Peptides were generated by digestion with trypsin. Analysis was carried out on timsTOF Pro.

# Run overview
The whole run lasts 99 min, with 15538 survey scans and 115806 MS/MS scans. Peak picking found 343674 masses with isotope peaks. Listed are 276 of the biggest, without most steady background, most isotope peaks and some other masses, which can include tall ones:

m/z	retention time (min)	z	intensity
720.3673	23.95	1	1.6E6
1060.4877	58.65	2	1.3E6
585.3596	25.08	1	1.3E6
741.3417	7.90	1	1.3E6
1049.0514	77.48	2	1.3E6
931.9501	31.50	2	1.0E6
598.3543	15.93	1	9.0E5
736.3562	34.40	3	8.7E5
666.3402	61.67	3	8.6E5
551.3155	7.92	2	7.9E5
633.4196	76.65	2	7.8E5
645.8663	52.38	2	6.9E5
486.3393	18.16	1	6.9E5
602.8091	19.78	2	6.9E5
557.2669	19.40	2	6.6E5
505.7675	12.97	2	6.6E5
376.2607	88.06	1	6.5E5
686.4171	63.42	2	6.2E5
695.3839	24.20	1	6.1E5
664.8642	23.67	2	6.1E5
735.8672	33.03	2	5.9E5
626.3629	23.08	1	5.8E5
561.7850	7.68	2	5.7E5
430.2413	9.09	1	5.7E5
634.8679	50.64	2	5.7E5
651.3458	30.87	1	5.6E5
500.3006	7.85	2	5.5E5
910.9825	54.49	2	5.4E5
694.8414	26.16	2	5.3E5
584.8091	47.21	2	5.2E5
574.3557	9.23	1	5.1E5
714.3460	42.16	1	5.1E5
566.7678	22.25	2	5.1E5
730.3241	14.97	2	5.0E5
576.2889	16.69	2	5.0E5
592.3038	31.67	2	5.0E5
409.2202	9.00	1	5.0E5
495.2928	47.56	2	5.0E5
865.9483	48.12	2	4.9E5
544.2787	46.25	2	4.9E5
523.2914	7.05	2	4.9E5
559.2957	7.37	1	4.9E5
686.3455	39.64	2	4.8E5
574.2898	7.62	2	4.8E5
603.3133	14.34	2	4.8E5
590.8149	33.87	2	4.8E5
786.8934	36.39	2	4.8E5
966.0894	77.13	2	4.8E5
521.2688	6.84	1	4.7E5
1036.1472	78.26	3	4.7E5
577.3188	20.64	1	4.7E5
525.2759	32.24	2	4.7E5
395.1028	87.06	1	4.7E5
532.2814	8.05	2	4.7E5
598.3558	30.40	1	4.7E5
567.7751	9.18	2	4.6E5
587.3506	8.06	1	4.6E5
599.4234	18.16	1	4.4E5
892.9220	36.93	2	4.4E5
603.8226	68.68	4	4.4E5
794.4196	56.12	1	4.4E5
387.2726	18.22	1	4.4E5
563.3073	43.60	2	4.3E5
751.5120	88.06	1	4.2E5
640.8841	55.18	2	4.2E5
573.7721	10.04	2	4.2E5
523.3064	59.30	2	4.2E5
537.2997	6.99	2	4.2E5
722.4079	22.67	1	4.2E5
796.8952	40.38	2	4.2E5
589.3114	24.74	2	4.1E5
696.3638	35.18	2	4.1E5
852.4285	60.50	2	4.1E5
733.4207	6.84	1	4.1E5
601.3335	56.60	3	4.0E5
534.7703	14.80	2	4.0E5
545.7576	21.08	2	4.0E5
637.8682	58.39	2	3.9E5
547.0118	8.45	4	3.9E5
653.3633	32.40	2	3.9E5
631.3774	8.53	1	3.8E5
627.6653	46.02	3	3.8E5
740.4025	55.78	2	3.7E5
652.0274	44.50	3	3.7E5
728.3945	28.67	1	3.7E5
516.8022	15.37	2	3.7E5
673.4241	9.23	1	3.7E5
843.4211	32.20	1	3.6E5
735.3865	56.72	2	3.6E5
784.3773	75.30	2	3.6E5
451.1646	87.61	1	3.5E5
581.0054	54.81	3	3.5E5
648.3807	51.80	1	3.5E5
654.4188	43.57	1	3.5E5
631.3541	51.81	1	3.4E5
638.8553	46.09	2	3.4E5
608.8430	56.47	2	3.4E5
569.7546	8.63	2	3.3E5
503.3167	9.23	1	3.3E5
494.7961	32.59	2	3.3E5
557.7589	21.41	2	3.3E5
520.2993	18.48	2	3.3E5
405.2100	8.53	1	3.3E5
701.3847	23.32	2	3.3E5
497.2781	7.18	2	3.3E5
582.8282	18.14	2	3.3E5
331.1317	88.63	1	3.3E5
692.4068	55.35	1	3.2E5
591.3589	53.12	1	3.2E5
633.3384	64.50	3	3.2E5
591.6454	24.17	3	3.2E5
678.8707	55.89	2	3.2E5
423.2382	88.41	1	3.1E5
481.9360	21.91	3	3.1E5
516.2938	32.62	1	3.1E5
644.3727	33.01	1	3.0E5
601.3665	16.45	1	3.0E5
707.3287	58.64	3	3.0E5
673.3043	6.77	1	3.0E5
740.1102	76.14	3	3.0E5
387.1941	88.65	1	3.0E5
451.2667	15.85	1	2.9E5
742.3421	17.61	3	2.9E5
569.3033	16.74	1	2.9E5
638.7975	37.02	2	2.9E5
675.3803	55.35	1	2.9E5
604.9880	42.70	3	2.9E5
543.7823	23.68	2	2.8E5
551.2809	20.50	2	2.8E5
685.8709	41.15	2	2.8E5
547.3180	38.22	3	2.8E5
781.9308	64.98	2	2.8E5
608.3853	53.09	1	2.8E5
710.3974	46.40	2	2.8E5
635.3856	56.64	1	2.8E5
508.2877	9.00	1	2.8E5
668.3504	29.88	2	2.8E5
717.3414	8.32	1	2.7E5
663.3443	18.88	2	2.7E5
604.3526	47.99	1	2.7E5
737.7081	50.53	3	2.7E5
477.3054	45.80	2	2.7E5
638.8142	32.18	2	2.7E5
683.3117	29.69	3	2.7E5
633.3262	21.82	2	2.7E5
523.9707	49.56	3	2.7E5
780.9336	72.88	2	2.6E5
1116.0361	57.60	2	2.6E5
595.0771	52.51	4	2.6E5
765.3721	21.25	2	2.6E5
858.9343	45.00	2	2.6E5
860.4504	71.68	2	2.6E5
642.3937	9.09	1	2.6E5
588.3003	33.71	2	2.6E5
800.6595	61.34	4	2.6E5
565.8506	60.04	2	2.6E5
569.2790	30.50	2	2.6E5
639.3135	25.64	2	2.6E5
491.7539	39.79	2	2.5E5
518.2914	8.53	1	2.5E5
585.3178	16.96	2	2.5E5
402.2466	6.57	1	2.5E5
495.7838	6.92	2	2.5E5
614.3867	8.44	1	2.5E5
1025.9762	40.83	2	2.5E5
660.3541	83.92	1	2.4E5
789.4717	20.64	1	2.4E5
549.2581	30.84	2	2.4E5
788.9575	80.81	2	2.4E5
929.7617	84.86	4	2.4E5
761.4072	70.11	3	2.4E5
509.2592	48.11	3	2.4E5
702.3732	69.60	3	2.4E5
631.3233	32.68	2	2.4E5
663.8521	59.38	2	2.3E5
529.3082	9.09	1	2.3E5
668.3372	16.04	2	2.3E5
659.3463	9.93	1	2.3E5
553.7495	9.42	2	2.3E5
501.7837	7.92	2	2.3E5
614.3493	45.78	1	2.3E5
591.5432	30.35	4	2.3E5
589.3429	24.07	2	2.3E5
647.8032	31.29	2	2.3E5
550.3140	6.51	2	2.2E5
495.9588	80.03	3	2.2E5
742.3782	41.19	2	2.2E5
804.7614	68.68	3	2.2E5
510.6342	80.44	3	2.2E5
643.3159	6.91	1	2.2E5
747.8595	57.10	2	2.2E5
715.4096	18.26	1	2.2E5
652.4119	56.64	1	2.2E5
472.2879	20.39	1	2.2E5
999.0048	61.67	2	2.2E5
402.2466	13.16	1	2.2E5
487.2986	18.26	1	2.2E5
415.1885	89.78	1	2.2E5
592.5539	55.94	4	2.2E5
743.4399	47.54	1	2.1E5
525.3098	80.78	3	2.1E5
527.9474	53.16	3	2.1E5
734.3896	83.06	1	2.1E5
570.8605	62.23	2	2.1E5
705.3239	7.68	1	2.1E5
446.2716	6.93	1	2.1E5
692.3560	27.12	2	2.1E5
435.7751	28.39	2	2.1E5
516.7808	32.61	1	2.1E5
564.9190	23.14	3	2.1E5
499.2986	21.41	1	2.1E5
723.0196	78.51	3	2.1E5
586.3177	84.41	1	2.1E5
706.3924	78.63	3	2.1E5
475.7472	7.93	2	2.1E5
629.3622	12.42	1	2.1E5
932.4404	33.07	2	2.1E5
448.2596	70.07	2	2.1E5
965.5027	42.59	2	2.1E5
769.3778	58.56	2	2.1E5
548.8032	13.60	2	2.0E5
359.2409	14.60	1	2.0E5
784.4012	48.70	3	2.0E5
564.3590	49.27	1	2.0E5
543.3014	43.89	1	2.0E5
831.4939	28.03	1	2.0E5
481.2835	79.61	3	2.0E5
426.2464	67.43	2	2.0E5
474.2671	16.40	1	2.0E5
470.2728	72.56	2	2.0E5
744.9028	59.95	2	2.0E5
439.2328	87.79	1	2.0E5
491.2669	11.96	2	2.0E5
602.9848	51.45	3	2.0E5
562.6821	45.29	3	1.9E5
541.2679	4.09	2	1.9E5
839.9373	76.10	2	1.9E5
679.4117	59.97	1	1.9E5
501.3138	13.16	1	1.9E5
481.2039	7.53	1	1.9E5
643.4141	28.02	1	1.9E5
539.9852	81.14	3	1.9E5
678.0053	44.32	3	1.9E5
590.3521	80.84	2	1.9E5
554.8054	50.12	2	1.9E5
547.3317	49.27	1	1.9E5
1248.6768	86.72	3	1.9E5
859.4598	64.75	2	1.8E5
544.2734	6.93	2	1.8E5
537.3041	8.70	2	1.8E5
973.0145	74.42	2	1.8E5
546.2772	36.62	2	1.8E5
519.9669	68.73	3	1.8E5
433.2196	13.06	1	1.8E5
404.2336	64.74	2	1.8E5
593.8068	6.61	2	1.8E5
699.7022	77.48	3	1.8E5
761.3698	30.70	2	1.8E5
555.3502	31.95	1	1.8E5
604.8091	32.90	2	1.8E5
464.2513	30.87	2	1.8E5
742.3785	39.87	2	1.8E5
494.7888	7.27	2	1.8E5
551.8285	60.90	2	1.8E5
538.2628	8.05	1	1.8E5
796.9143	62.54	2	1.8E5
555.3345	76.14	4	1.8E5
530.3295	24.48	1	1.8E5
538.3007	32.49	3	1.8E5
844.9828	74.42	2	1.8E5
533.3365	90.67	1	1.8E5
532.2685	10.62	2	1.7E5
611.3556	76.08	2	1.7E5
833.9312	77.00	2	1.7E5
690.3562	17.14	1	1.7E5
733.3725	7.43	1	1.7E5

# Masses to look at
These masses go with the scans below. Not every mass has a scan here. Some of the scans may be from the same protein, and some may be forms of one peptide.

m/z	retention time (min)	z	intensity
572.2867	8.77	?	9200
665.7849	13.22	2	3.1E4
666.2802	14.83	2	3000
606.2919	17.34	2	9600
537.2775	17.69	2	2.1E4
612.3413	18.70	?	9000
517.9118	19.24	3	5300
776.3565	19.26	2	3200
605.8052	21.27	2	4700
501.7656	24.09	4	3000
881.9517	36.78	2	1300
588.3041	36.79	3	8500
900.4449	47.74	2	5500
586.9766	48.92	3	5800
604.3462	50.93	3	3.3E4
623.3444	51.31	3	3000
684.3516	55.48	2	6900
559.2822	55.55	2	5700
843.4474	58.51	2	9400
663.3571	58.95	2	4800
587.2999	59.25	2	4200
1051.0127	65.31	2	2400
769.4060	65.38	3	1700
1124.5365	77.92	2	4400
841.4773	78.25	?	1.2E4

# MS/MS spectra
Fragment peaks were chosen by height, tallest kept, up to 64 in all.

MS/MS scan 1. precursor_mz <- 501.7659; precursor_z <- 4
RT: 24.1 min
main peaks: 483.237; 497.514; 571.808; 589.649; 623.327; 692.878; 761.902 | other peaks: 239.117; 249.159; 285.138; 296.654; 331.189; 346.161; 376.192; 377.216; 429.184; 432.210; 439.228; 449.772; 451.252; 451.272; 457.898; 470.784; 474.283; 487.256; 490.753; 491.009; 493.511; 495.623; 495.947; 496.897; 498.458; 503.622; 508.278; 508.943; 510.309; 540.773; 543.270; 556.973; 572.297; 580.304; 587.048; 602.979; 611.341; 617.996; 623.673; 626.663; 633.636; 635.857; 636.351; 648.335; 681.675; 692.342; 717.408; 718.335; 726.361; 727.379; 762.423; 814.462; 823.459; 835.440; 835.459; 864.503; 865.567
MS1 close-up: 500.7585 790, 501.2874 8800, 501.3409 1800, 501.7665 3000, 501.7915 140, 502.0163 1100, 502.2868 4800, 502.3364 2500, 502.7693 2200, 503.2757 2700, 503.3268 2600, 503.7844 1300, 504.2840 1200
First choice: HTPFHNKYRPQFYLR
Confidence: very strong
Peak identities: 451.272 y3 +YLR, 823.459 y6 +PQF, 571.808 y8^2 +YR, 635.857 y9^2 +K, 692.878 y10^2 +N, 556.973 y12^3 +FH, 239.117 b2 +HT, 483.237 b4 +PF, 497.514 precursor-17^4, 543.270 internal HNKY

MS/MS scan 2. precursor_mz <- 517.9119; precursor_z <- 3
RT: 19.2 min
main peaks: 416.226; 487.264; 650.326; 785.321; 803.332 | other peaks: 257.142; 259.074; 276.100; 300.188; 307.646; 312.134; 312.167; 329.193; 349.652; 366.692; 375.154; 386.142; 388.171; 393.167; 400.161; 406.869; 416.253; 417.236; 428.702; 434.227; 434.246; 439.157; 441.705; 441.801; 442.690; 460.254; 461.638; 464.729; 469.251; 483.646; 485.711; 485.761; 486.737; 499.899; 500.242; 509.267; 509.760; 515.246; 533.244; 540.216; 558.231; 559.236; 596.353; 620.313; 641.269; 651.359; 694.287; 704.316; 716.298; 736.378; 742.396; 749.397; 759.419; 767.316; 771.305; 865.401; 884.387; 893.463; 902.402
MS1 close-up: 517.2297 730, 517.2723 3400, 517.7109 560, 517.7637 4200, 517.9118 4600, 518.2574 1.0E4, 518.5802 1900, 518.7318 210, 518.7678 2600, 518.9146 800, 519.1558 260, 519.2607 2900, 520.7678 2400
First choice: HFDGTTGSVYASPGR
Confidence: very strong
Peak identities: 329.193 y3 +PGR, 416.226 y4 +S, 487.264 y5 +A, 650.326 y6 +Y, 749.397 y7 +V, 400.161 b3 +HFD, 558.231 b5 +GT, 716.298 b7 +TG, 803.332 b8 +S, 902.402 b9 +V, 312.167 y3-17, 469.251 y5-18, 366.692 y7-17^2, 540.216 b5-18, 641.269 b6-18, 349.652 b7-18^2, 785.321 b8-18, 393.167 b8-18^2, 884.387 b9-18, 257.142 a2, 375.154 internal DGTT

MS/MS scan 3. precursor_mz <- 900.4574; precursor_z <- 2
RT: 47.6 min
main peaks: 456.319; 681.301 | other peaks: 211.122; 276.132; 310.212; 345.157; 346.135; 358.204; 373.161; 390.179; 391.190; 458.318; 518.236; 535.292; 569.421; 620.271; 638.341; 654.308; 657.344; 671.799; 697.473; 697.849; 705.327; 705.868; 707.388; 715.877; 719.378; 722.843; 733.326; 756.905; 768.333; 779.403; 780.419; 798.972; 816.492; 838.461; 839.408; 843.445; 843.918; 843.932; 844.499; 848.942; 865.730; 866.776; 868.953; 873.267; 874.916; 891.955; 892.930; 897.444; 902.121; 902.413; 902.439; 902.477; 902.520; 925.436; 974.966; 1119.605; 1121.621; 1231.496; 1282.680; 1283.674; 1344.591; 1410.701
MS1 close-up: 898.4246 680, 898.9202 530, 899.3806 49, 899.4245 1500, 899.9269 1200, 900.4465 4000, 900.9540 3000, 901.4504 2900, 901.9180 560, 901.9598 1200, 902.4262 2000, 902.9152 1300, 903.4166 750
First choice: NQFQYSSTM(ox)QIPVLK
Confidence: very strong
Peak identities: 456.319 y4, 697.473 y6 +QI, 844.499 y7 +M(ox), 1119.605 y10 +SST, 1282.680 y11 +Y, 705.868 y12^2 +Q, 779.403 y13^2 +F, 843.445 y14^2 +Q, 390.179 b3 +NQF, 518.236 b4 +Q, 681.301 b5 +Y, 768.333 b6 +S, 1231.496 b10, 1344.591 b11 +I, 891.955 precursor-17^2, 310.212 internal IPV, 1283.674 y11 13C

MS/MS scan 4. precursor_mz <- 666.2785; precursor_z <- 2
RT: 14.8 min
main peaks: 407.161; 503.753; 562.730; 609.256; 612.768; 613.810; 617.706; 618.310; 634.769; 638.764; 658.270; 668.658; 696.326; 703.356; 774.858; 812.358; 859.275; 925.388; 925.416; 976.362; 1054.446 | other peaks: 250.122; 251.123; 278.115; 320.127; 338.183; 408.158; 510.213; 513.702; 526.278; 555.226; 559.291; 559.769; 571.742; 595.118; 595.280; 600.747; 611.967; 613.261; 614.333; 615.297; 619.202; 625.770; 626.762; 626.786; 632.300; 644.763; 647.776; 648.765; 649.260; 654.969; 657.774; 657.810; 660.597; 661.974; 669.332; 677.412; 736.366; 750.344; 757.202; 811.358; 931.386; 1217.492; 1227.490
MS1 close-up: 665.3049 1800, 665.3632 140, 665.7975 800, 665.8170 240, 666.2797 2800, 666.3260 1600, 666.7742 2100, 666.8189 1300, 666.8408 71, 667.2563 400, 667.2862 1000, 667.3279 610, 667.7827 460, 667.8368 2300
First choice: NYQ(deam)NDGDSVYR
Confidence: very strong
Peak identities: 338.183 y2 +YR, 696.326 y6, 811.358 y7 +D, 925.388 y8 +N, 1054.446 y9 +Q(deam), 1217.492 y10 +Y, 609.256 y10^2, 278.115 b2 +NY, 407.161 b3 +Q(deam), 600.747 y10-17^2, 619.202 b5-17, 976.362 b9-18, 250.122 a2, 657.774 precursor-17^2

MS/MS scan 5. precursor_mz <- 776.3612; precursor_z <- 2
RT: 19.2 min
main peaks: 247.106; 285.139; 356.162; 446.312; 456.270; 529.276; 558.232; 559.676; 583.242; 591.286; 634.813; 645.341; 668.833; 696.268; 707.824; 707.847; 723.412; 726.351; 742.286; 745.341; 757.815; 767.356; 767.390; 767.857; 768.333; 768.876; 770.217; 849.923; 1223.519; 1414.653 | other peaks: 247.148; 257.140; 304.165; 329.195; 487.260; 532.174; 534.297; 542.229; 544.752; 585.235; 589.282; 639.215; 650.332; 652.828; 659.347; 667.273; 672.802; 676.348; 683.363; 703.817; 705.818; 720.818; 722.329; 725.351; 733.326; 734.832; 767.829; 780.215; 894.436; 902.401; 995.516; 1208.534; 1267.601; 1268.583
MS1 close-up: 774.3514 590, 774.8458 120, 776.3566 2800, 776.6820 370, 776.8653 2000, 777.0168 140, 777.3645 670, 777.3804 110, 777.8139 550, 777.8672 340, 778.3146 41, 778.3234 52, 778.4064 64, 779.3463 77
The same neutral mass as scan 2, at another charge and at about the same time. Shared peaks include scan 2's b5, b9, y3, y5 and y6.
First choice: HFDGTTGSVYASPGR
Confidence: strong
Peak identities: 329.195 y3 +PGR, 487.260 y5 +AS, 650.332 y6 +Y, 1267.601 y13, 1414.653 y14 +F, 707.824 y14^2, 285.139 b2 +HF, 558.232 b5 +DGT, 902.401 b9, 1223.519 b12 +YAS, 257.140 a2, 767.356 precursor-18^2, 767.857 precursor-17^2

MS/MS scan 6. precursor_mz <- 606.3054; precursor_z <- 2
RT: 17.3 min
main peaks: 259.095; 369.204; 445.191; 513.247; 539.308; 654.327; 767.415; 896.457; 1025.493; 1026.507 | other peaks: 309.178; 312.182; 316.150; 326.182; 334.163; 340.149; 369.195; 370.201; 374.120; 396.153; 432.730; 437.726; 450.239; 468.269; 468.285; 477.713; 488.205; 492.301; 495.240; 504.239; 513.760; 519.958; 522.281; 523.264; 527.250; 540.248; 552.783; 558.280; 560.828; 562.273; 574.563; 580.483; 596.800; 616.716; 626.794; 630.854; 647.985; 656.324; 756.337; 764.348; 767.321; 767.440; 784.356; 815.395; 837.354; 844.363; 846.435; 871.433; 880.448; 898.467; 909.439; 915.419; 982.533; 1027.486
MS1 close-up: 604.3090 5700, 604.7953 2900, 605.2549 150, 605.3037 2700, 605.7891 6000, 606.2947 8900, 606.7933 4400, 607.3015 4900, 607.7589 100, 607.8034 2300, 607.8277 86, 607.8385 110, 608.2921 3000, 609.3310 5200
First choice: SLDEIN(deam)AVGHR
Confidence: very strong
Peak identities: 312.182 y2 +HR, 369.195 y3 +G, 468.269 y4 +V, 539.308 y5 +A, 654.327 y6 +N(deam), 767.415 y7 +I, 896.457 y8 +E, 316.150 b3 +SLD, 445.191 b4 +E, 558.280 b5 +I, 522.281 y5-17

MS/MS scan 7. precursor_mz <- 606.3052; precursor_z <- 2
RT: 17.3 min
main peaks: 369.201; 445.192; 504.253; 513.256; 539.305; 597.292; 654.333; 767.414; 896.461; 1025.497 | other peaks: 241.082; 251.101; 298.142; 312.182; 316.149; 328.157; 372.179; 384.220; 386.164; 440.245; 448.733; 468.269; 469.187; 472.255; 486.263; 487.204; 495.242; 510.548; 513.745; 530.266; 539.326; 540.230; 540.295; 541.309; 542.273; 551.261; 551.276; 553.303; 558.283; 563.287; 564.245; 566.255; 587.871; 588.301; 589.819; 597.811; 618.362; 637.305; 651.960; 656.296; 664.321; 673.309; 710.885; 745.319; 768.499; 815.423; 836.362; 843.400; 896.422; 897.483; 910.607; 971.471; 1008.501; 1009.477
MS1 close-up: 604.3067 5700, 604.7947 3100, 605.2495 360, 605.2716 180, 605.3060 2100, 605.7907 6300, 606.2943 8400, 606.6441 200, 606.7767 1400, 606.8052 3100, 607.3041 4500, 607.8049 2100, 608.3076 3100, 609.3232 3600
Same precursor as scan 6 and at about the same time. Shared peaks include that scan's b5, y2, y3, y4, y5, y6, y7 and y8.
First choice: SLDEIN(deam)AVGHR
Confidence: very strong
Peak identities: 312.182 y2 +HR, 369.201 y3 +G, 468.269 y4 +V, 539.305 y5 +A, 654.333 y6 +N(deam), 767.414 y7 +I, 896.461 y8 +E, 448.733 y8^2, 316.149 b3 +SLD, 445.192 b4 +E, 558.283 b5 +I, 673.309 b6 +N(deam), 843.400 b8 +AV, 637.305 y6-17, 298.142 b3-18, 597.292 precursor-18^2

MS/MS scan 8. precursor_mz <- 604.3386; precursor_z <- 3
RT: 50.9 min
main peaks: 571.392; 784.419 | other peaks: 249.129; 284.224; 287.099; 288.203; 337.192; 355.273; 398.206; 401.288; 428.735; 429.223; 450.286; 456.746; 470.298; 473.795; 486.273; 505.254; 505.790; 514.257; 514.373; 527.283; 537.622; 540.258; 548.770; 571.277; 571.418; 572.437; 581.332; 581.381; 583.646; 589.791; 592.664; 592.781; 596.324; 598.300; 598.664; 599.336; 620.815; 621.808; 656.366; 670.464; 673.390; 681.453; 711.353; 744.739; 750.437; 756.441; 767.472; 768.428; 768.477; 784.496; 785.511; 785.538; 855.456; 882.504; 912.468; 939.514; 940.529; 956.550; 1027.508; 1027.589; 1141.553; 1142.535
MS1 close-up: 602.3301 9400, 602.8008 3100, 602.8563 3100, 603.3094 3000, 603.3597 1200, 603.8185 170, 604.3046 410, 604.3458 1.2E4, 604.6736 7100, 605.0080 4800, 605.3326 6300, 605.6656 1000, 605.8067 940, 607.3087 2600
First choice: KLLDQGEAGDNVGLLLR
Confidence: very strong
Peak identities: 288.203 y2 +LR, 401.288 y3 +L, 514.373 y4 +L, 571.392 y5 +G, 670.464 y6 +V, 784.496 y7 +N, 956.550 y9 +GD, 1027.589 y10 +A, 355.273 b3 +KLL, 470.298 b4 +D, 784.419 b7 +QGE, 855.456 b8 +A, 912.468 b9 +G, 456.746 b9^2, 1027.508 b10 +D, 514.257 b10^2, 1141.553 b11 +N, 571.277 b11^2, 620.815 b12^2 +V, 767.472 y7-17, 882.504 y8-17, 939.514 y9-17, 505.790 y10-17^2, 581.332 b5-17, 505.254 b10-18^2, 598.664 precursor-17^3, 287.099 internal GDN

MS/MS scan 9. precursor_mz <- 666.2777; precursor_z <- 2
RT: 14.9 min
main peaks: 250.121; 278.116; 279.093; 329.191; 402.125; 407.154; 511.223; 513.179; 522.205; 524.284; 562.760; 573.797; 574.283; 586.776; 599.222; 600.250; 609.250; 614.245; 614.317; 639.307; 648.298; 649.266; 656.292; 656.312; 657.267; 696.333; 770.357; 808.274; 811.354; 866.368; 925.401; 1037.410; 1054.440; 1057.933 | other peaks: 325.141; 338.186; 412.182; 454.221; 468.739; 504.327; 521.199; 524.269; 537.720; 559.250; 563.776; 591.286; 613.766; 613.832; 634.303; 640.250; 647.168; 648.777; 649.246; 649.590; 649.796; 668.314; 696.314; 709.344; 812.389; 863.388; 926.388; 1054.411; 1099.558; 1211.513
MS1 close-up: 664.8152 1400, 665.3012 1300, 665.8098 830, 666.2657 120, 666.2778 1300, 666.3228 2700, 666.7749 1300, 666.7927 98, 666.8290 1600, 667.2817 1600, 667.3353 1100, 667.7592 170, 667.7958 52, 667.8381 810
Same precursor as scan 4 and at about the same time. The peaks in common include scan 4's b2, b3, y2, y6, y7, y8, y9 and y10^2.
First choice: NYQ(deam)NDGDSVYR
Confidence: strong
Peak identities: 338.186 y2 +YR, 524.284 y4 +SV, 639.307 y5 +D, 696.333 y6 +G, 811.354 y7 +D, 925.401 y8 +N, 1054.440 y9 +Q(deam), 609.250 y10^2 +Y, 278.116 b2 +NY, 407.154 b3 +Q(deam), 521.199 b4 +N, 808.274 b7 +DGD, 1037.410 y9-17, 600.250 y10-18^2, 250.121 a2, 657.267 precursor-18^2, 402.125 internal NDGD

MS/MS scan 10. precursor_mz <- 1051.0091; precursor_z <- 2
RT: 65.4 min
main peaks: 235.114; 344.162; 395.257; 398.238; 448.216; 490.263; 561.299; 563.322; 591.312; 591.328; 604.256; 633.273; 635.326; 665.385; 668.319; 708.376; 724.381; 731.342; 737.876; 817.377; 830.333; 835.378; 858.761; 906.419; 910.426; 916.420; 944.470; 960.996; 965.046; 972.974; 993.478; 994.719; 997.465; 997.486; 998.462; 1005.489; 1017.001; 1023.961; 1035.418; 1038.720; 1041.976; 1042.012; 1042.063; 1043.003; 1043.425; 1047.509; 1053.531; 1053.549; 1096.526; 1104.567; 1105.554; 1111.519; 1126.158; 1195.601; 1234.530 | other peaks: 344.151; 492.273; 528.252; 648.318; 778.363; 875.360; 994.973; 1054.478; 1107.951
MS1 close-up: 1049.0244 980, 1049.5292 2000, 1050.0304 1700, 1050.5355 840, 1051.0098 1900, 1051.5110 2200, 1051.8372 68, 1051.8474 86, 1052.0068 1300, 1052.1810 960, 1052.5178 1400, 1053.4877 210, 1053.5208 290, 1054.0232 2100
First choice: GVLGYTEDAVVSSDFLGDTR
Confidence: very strong
Peak identities: 448.216 y4, 561.299 y5 +L, 708.376 y6 +F, 910.426 y8 +SD, 997.465 y9 +S, 1096.526 y10 +V, 1195.601 y11 +V, 916.420 y17^2, 972.974 y18^2 +L, 490.263 b5, 591.312 b6 +T, 835.378 b8 +ED, 906.419 b9 +A, 1005.489 b10 +V, 1104.567 b11 +V, 817.377 b8-18, 563.322 a6, 1042.012 precursor-18^2

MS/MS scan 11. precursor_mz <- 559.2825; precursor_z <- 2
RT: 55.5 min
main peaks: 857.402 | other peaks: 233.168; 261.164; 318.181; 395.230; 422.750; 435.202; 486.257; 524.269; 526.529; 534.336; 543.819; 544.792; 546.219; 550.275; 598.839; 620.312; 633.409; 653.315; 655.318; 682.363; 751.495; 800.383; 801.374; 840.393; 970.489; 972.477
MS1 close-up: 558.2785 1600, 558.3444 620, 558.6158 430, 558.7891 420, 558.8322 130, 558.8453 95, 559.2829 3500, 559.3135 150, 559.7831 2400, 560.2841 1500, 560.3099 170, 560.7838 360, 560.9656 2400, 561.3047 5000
First choice: FLGFEQ(deam)TFK
Confidence: very strong
Peak identities: 395.230 y3 +TFK, 524.269 y4 +Q(deam), 653.315 y5 +E, 800.383 y6 +F, 857.402 y7 +G, 970.489 y8 +L, 261.164 b2 +FL, 318.181 b3 +G, 233.168 a2, 550.275 precursor-18^2

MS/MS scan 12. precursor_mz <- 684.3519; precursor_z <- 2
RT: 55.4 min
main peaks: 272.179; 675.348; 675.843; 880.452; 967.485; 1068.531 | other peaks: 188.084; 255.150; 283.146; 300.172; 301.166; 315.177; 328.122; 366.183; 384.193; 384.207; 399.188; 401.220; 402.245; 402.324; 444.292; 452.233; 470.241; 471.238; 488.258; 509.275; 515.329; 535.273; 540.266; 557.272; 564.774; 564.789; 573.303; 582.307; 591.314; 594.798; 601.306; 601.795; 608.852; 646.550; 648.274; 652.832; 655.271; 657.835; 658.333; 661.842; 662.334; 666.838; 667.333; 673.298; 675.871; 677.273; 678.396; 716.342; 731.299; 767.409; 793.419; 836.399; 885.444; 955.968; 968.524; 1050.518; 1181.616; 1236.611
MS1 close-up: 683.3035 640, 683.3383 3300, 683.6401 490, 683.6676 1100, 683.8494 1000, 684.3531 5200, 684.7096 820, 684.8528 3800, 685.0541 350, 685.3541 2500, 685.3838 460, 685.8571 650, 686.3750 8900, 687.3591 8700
First choice: WLTSSDYLNLR
Confidence: very strong
Peak identities: 402.245 y3 +NLR, 515.329 y4 +L, 678.396 y5 +Y, 793.419 y6 +D, 880.452 y7 +S, 967.485 y8 +S, 1068.531 y9 +T, 1181.616 y10 +L, 591.314 y10^2, 300.172 b2 +WL, 401.220 b3 +T, 488.258 b4 +S, 1050.518 y9-18, 582.307 y10-18^2, 470.241 b4-18, 557.272 b5-18, 272.179 a2, 675.348 precursor-18^2, 675.843 precursor-17^2

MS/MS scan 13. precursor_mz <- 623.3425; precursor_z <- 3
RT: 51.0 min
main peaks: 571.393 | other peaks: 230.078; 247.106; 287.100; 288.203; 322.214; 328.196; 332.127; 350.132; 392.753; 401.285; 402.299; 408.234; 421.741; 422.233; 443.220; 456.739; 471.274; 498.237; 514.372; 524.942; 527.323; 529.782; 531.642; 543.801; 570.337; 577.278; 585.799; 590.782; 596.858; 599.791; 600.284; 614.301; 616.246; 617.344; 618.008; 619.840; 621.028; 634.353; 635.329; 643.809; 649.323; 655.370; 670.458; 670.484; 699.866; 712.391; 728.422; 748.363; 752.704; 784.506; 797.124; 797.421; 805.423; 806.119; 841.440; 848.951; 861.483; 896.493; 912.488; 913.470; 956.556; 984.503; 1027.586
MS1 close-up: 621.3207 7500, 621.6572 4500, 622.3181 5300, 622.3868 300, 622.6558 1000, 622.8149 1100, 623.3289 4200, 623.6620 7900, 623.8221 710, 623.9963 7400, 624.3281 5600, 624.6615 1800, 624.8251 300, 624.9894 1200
First choice: (cam)-KLLDQGEAGDNVGLLLR
Confidence: very weak
Alternatives: K(cam)LLDQGEAGDNVGLLLR (very weak); KLLD(cam)QGEAGDNVGLLLR (very weak)
Peak identities (top candidate): 288.203 y2 +LR, 401.285 y3 +L, 514.372 y4 +L, 571.393 y5 +G, 670.458 y6 +V, 784.506 y7 +N, 392.753 y7^2, 956.556 y9 +GD, 1027.586 y10 +A, 527.323 b4, 655.370 b5 +Q, 328.196 b5^2, 712.391 b6 +G, 841.440 b7 +E, 912.488 b8 +A, 456.739 b8^2, 599.791 b11^2 +GDN, 649.323 b12^2 +V, 590.782 b11-18^2, 617.344 precursor-18^3, 230.078 internal DN, 287.100 internal GDN

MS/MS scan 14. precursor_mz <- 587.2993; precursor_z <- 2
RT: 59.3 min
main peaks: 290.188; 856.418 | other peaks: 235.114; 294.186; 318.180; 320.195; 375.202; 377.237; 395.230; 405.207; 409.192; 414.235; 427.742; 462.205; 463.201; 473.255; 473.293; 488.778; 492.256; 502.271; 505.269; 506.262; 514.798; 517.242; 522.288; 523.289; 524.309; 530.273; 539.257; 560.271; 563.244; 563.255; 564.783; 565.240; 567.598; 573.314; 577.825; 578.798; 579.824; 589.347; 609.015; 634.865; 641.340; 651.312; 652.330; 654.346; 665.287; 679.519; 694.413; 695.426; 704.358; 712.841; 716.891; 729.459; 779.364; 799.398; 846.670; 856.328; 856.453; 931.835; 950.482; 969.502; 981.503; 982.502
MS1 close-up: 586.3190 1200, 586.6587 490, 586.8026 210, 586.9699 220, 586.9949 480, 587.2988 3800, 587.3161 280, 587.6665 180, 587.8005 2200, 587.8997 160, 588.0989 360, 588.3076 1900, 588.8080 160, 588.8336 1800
First choice: (cam)-FLGFEQTFK
Confidence: strong
Peak identities: 395.230 y3 +TFK, 523.289 y4 +Q, 652.330 y5 +E, 799.398 y6 +F, 856.418 y7 +G, 969.502 y8 +L, 318.180 b2 +(cam)-FL, 375.202 b3 +G, 651.312 b5 +FE, 779.364 b6 +Q, 505.269 y4-18, 506.262 y4-17, 290.188 a2

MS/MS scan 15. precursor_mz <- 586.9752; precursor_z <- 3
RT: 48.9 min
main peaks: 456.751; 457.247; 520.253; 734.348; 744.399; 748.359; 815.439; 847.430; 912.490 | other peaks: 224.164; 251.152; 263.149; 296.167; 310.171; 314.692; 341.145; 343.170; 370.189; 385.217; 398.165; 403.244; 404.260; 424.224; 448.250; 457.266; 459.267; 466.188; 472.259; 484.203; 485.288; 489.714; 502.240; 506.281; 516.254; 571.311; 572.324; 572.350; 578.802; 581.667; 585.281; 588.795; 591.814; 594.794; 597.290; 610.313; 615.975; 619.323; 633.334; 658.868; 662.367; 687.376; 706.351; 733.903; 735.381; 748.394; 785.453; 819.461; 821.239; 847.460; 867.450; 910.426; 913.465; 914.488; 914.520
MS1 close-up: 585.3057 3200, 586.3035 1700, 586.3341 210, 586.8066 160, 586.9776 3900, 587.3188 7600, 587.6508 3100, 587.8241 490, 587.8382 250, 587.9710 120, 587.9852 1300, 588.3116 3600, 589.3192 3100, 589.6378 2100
First choice: unidentified

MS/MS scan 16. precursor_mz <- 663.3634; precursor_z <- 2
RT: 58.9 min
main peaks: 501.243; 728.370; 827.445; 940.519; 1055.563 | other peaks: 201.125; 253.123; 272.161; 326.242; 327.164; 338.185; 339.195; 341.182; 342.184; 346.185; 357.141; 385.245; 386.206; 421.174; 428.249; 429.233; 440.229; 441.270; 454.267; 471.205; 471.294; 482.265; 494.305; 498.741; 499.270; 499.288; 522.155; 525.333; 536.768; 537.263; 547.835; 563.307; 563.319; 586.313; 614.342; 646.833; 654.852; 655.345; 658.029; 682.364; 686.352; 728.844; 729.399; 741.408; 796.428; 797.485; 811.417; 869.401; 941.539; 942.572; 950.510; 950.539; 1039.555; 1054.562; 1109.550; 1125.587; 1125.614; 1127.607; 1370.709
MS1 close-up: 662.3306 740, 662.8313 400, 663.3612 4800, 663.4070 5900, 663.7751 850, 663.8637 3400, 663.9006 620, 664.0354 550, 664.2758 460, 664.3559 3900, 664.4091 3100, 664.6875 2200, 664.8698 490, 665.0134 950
First choice: SLANLVNIYYR
Confidence: very strong
Peak identities: 338.185 y2 +YR, 501.243 y3 +Y, 614.342 y4 +I, 728.370 y5 +N, 827.445 y6 +V, 940.519 y7 +L, 1054.562 y8 +N, 1125.614 y9 +A, 563.307 y9^2, 201.125 b2 +SL, 272.161 b3 +A, 386.206 b4 +N, 499.288 b5 +L, 482.265 b5-17, 471.294 a5, 654.852 precursor-17^2

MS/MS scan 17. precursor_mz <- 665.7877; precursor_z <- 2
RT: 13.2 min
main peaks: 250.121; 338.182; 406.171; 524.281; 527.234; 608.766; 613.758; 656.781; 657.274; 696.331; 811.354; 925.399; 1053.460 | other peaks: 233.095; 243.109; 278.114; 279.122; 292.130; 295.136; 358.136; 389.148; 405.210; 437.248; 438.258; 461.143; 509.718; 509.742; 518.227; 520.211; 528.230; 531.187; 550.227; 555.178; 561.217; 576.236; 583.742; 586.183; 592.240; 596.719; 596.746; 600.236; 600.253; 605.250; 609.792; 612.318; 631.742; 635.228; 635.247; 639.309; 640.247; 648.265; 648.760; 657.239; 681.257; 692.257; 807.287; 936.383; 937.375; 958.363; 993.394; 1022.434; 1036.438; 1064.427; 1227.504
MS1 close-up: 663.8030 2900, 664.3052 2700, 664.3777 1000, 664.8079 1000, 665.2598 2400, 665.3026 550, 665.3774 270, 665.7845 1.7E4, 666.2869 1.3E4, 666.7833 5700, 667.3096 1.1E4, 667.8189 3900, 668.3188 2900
Compared with scan 9, the neutral mass is about 0.98 Da lighter. Shared peaks include that scan's b2, y2, y4, y5, y6, y7 and y8. Shifted by that mass, divided by the ion's charge: that scan's b3 to 406.171, b4 to 520.211, b7 to 807.287, y9 to 1053.460, y10^2 to 608.766.
First choice: NYQNDGDSVYR
Confidence: very strong
Peak identities: 338.182 y2 +YR, 437.248 y3 +V, 524.281 y4 +S, 639.309 y5 +D, 696.331 y6 +G, 811.354 y7 +D, 925.399 y8 +N, 1053.460 y9 +Q, 527.234 y9^2, 608.766 y10^2 +Y, 278.114 b2 +NY, 406.171 b3 +Q, 520.211 b4 +N, 635.247 b5 +D, 692.257 b6 +G, 807.287 b7 +D, 993.394 b9 +SV, 1036.438 y9-17, 518.227 y9-18^2, 600.253 y10-17^2, 389.148 b3-17, 250.121 a2, 656.781 precursor-18^2, 657.274 precursor-17^2, 243.109 internal QN, 292.130 internal YQ, 358.136 internal QND

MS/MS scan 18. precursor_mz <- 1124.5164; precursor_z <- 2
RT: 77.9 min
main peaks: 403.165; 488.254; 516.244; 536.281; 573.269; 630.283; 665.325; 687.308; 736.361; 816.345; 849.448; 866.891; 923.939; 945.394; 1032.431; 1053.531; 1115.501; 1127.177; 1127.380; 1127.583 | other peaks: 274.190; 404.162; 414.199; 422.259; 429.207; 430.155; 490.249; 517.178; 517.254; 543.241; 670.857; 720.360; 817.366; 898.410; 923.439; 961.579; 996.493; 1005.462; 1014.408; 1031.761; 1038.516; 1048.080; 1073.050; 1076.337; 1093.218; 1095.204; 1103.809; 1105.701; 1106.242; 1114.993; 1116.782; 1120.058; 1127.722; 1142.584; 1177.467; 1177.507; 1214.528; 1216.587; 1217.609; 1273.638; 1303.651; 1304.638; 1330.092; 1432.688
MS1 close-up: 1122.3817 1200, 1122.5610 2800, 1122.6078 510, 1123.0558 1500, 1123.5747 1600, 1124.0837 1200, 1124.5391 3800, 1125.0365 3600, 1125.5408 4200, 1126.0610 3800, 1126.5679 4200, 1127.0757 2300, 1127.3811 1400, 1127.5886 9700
First choice: (pyro)-QQYIGGGEESYGFLAEDFVR
Confidence: very strong
Peak identities: 274.190 y2 +VR, 536.281 y4 +DF, 665.325 y5 +E, 736.361 y6 +A, 849.448 y7 +L, 1053.531 y9 +GF, 1216.587 y10 +Y, 1303.651 y11 +S, 1432.688 y12 +E, 866.891 y16^2, 923.439 y17^2 +I, 403.165 b3 +(pyro)-QQY, 516.244 b4 +I, 573.269 b5 +G, 630.283 b6 +G, 687.308 b7 +G, 816.345 b8 +E, 945.394 b9 +E, 1032.431 b10 +S, 1014.408 b10-18, 1177.467 b11-18, 1115.501 precursor-18^2

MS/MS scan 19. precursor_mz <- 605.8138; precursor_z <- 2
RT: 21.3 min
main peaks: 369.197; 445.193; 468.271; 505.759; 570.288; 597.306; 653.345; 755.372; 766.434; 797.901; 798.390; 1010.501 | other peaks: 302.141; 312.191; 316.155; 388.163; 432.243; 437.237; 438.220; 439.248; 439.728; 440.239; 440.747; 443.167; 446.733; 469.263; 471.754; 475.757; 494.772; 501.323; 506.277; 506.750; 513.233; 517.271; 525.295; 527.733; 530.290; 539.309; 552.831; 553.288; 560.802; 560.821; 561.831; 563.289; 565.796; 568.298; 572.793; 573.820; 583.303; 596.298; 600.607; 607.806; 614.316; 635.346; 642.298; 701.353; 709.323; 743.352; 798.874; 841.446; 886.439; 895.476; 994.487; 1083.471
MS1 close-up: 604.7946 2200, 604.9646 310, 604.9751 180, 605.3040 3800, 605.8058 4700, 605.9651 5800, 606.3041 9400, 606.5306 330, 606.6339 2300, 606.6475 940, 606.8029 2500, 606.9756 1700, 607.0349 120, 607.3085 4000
Relative to scan 7, this peptide measures about 0.98 Da lighter. The peaks in common include that scan's b3, b4, y3, y4 and y5. Moved by the same mass: that scan's y6 to 653.345, y7 to 766.434, y8 to 895.476.
First choice: SLDEINAVGHR
Confidence: very strong
Peak identities: 369.197 y3 +GHR, 468.271 y4 +V, 539.309 y5 +A, 653.345 y6 +N, 766.434 y7 +I, 895.476 y8 +E, 1010.501 y9 +D, 505.759 y9^2, 316.155 b3 +SLD, 445.193 b4 +E, 743.352 b7 +INA, 439.728 y8-17^2, 553.288 y10-18^2, 597.306 precursor-17^2

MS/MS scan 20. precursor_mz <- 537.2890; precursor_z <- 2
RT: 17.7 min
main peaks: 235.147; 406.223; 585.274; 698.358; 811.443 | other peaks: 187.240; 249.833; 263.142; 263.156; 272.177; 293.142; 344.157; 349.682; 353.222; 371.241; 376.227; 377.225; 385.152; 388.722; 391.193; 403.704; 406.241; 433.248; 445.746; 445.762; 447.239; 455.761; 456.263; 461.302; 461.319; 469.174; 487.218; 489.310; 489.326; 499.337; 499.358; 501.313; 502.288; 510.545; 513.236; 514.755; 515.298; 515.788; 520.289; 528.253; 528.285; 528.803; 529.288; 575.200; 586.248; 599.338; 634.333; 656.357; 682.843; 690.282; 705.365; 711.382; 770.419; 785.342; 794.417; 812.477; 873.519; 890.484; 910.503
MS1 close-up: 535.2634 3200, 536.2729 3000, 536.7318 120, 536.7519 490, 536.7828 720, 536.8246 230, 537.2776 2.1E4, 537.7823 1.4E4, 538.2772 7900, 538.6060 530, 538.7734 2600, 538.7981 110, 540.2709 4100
First choice: YVILGHSER
Confidence: very strong
Peak identities: 391.193 y3 +SER, 528.253 y4 +H, 585.274 y5 +G, 293.142 y5^2, 698.358 y6 +L, 349.682 y6^2, 811.443 y7 +I, 406.223 y7^2, 910.503 y8 +V, 455.761 y8^2, 263.142 b2 +YV, 376.227 b3 +I, 489.310 b4 +L, 770.419 b7 +GHS, 794.417 y7-17, 447.239 y8-17^2, 235.147 a2, 528.285 precursor-18^2, 456.263 y8^2 13C

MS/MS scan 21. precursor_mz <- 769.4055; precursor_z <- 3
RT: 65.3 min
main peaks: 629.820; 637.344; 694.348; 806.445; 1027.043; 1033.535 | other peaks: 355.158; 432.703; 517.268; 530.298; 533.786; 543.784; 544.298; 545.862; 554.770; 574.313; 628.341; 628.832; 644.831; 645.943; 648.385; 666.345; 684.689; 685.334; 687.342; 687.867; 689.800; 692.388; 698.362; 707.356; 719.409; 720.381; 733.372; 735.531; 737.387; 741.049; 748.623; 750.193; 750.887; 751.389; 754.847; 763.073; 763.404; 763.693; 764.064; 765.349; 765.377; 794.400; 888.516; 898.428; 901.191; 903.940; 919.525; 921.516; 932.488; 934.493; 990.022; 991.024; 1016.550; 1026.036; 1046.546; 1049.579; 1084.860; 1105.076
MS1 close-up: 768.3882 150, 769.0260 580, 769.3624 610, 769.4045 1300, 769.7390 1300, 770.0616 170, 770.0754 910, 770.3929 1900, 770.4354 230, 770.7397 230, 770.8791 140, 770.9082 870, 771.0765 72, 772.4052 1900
First choice: VDIDGRLYTPQEISAM(ox)ILQK
Confidence: strong
Peak identities: 648.385 y5, 719.409 y6 +A, 806.445 y7 +S, 919.525 y8 +I, 637.344 y11^2 +PQE, 687.867 y12^2 +T, 990.022 y17^2, 1046.546 y18^2 +I, 932.488 b8, 1033.535 b9 +T, 517.268 b9^2, 629.820 b11^2 +PQ, 694.348 b12^2 +E, 750.887 b13^2 +I, 794.400 b14^2 +S, 628.341 y11-18^2, 628.832 y11-17^2, 685.334 b12-18^2, 763.404 precursor-18^3, 355.158 internal PQE, 751.389 b13^2 13C

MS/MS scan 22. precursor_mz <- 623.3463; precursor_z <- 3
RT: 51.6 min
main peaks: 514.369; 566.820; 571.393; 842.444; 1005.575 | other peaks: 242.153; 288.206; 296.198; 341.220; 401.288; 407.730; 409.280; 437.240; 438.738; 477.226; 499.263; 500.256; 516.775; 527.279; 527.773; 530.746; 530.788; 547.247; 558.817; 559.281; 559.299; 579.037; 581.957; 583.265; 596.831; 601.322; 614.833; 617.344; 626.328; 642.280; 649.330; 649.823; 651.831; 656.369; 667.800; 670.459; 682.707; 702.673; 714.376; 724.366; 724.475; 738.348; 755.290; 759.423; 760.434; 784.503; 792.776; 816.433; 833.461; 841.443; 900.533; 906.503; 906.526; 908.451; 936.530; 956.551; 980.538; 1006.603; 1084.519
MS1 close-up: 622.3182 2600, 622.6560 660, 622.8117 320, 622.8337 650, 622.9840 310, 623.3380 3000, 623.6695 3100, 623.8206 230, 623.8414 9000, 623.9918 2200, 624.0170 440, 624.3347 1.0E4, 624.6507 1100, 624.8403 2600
First choice: (cam)-KLLDQGEAGDNVGLLLR
Confidence: very weak
Alternatives: K(cam)LLDQGEAGDNVGLLLR (very weak); KLLD(cam)QGEAGDNVGLLLR (very weak); KLLDQGE(cam)AGDNVGLLLR (very weak)
Peak identities (top candidate): 288.206 y2 +LR, 401.288 y3 +L, 514.369 y4 +L, 571.393 y5 +G, 670.459 y6 +V, 784.503 y7 +N, 956.551 y9 +GD, 841.443 b7, 1084.519 b10 +AGD, 649.330 b12^2 +NV, 617.344 precursor-18^3

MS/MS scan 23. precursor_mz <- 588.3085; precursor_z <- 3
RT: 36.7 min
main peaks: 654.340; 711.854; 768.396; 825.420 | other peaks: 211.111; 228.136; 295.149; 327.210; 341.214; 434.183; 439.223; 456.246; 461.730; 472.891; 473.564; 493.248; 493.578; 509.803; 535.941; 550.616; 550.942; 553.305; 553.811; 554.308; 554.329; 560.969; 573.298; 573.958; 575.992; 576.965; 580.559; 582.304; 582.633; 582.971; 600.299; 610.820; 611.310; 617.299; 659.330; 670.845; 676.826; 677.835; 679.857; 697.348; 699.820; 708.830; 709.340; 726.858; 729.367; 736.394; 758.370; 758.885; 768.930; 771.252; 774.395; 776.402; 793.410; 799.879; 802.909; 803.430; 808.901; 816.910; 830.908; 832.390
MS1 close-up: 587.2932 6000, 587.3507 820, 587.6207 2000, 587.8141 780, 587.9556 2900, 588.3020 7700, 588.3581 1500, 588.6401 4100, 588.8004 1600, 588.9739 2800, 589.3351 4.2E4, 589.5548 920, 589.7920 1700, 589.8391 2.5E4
First choice: INIDSDSRLAM(ox)TAAIR
Confidence: strong
Peak identities: 509.803 y9^2, 553.305 y10^2 +S, 610.820 y11^2 +D, 654.340 y12^2 +S, 711.854 y13^2 +D, 768.396 y14^2 +I, 825.420 y15^2 +N, 550.616 y15^3, 228.136 b2 +IN, 341.214 b3 +I, 456.246 b4 +D, 679.857 y13-64^2, 736.394 y14-64^2, 816.910 y15-17^2, 211.111 b2-17, 439.223 b4-17, 729.367 b14-18^2, 582.304 precursor-18^3, 582.633 precursor-17^3, 582.971 precursor-17^3 13C

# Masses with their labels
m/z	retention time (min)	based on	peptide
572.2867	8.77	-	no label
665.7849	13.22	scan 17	NYQNDGDSVYR
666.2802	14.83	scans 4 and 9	NYQ(deam)NDGDSVYR
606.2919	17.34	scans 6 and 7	SLDEIN(deam)AVGHR
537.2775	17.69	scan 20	YVILGHSER
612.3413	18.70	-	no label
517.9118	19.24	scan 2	HFDGTTGSVYASPGR
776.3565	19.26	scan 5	HFDGTTGSVYASPGR
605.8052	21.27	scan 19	SLDEINAVGHR
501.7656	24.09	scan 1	HTPFHNKYRPQFYLR
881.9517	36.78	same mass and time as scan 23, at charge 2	INIDSDSRLAM(ox)TAAIR
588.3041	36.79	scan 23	INIDSDSRLAM(ox)TAAIR
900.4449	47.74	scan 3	NQFQYSSTM(ox)QIPVLK
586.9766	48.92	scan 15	no label
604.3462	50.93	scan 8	KLLDQGEAGDNVGLLLR
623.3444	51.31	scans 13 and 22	(cam)-KLLDQGEAGDNVGLLLR (only a guess)
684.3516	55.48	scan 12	WLTSSDYLNLR
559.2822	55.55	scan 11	FLGFEQ(deam)TFK
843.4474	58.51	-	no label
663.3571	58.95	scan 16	SLANLVNIYYR
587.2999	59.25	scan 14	(cam)-FLGFEQTFK
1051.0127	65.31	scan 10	GVLGYTEDAVVSSDFLGDTR
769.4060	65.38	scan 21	VDIDGRLYTPQEISAM(ox)ILQK
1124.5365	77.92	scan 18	(pyro)-QQYIGGGEESYGFLAEDFVR
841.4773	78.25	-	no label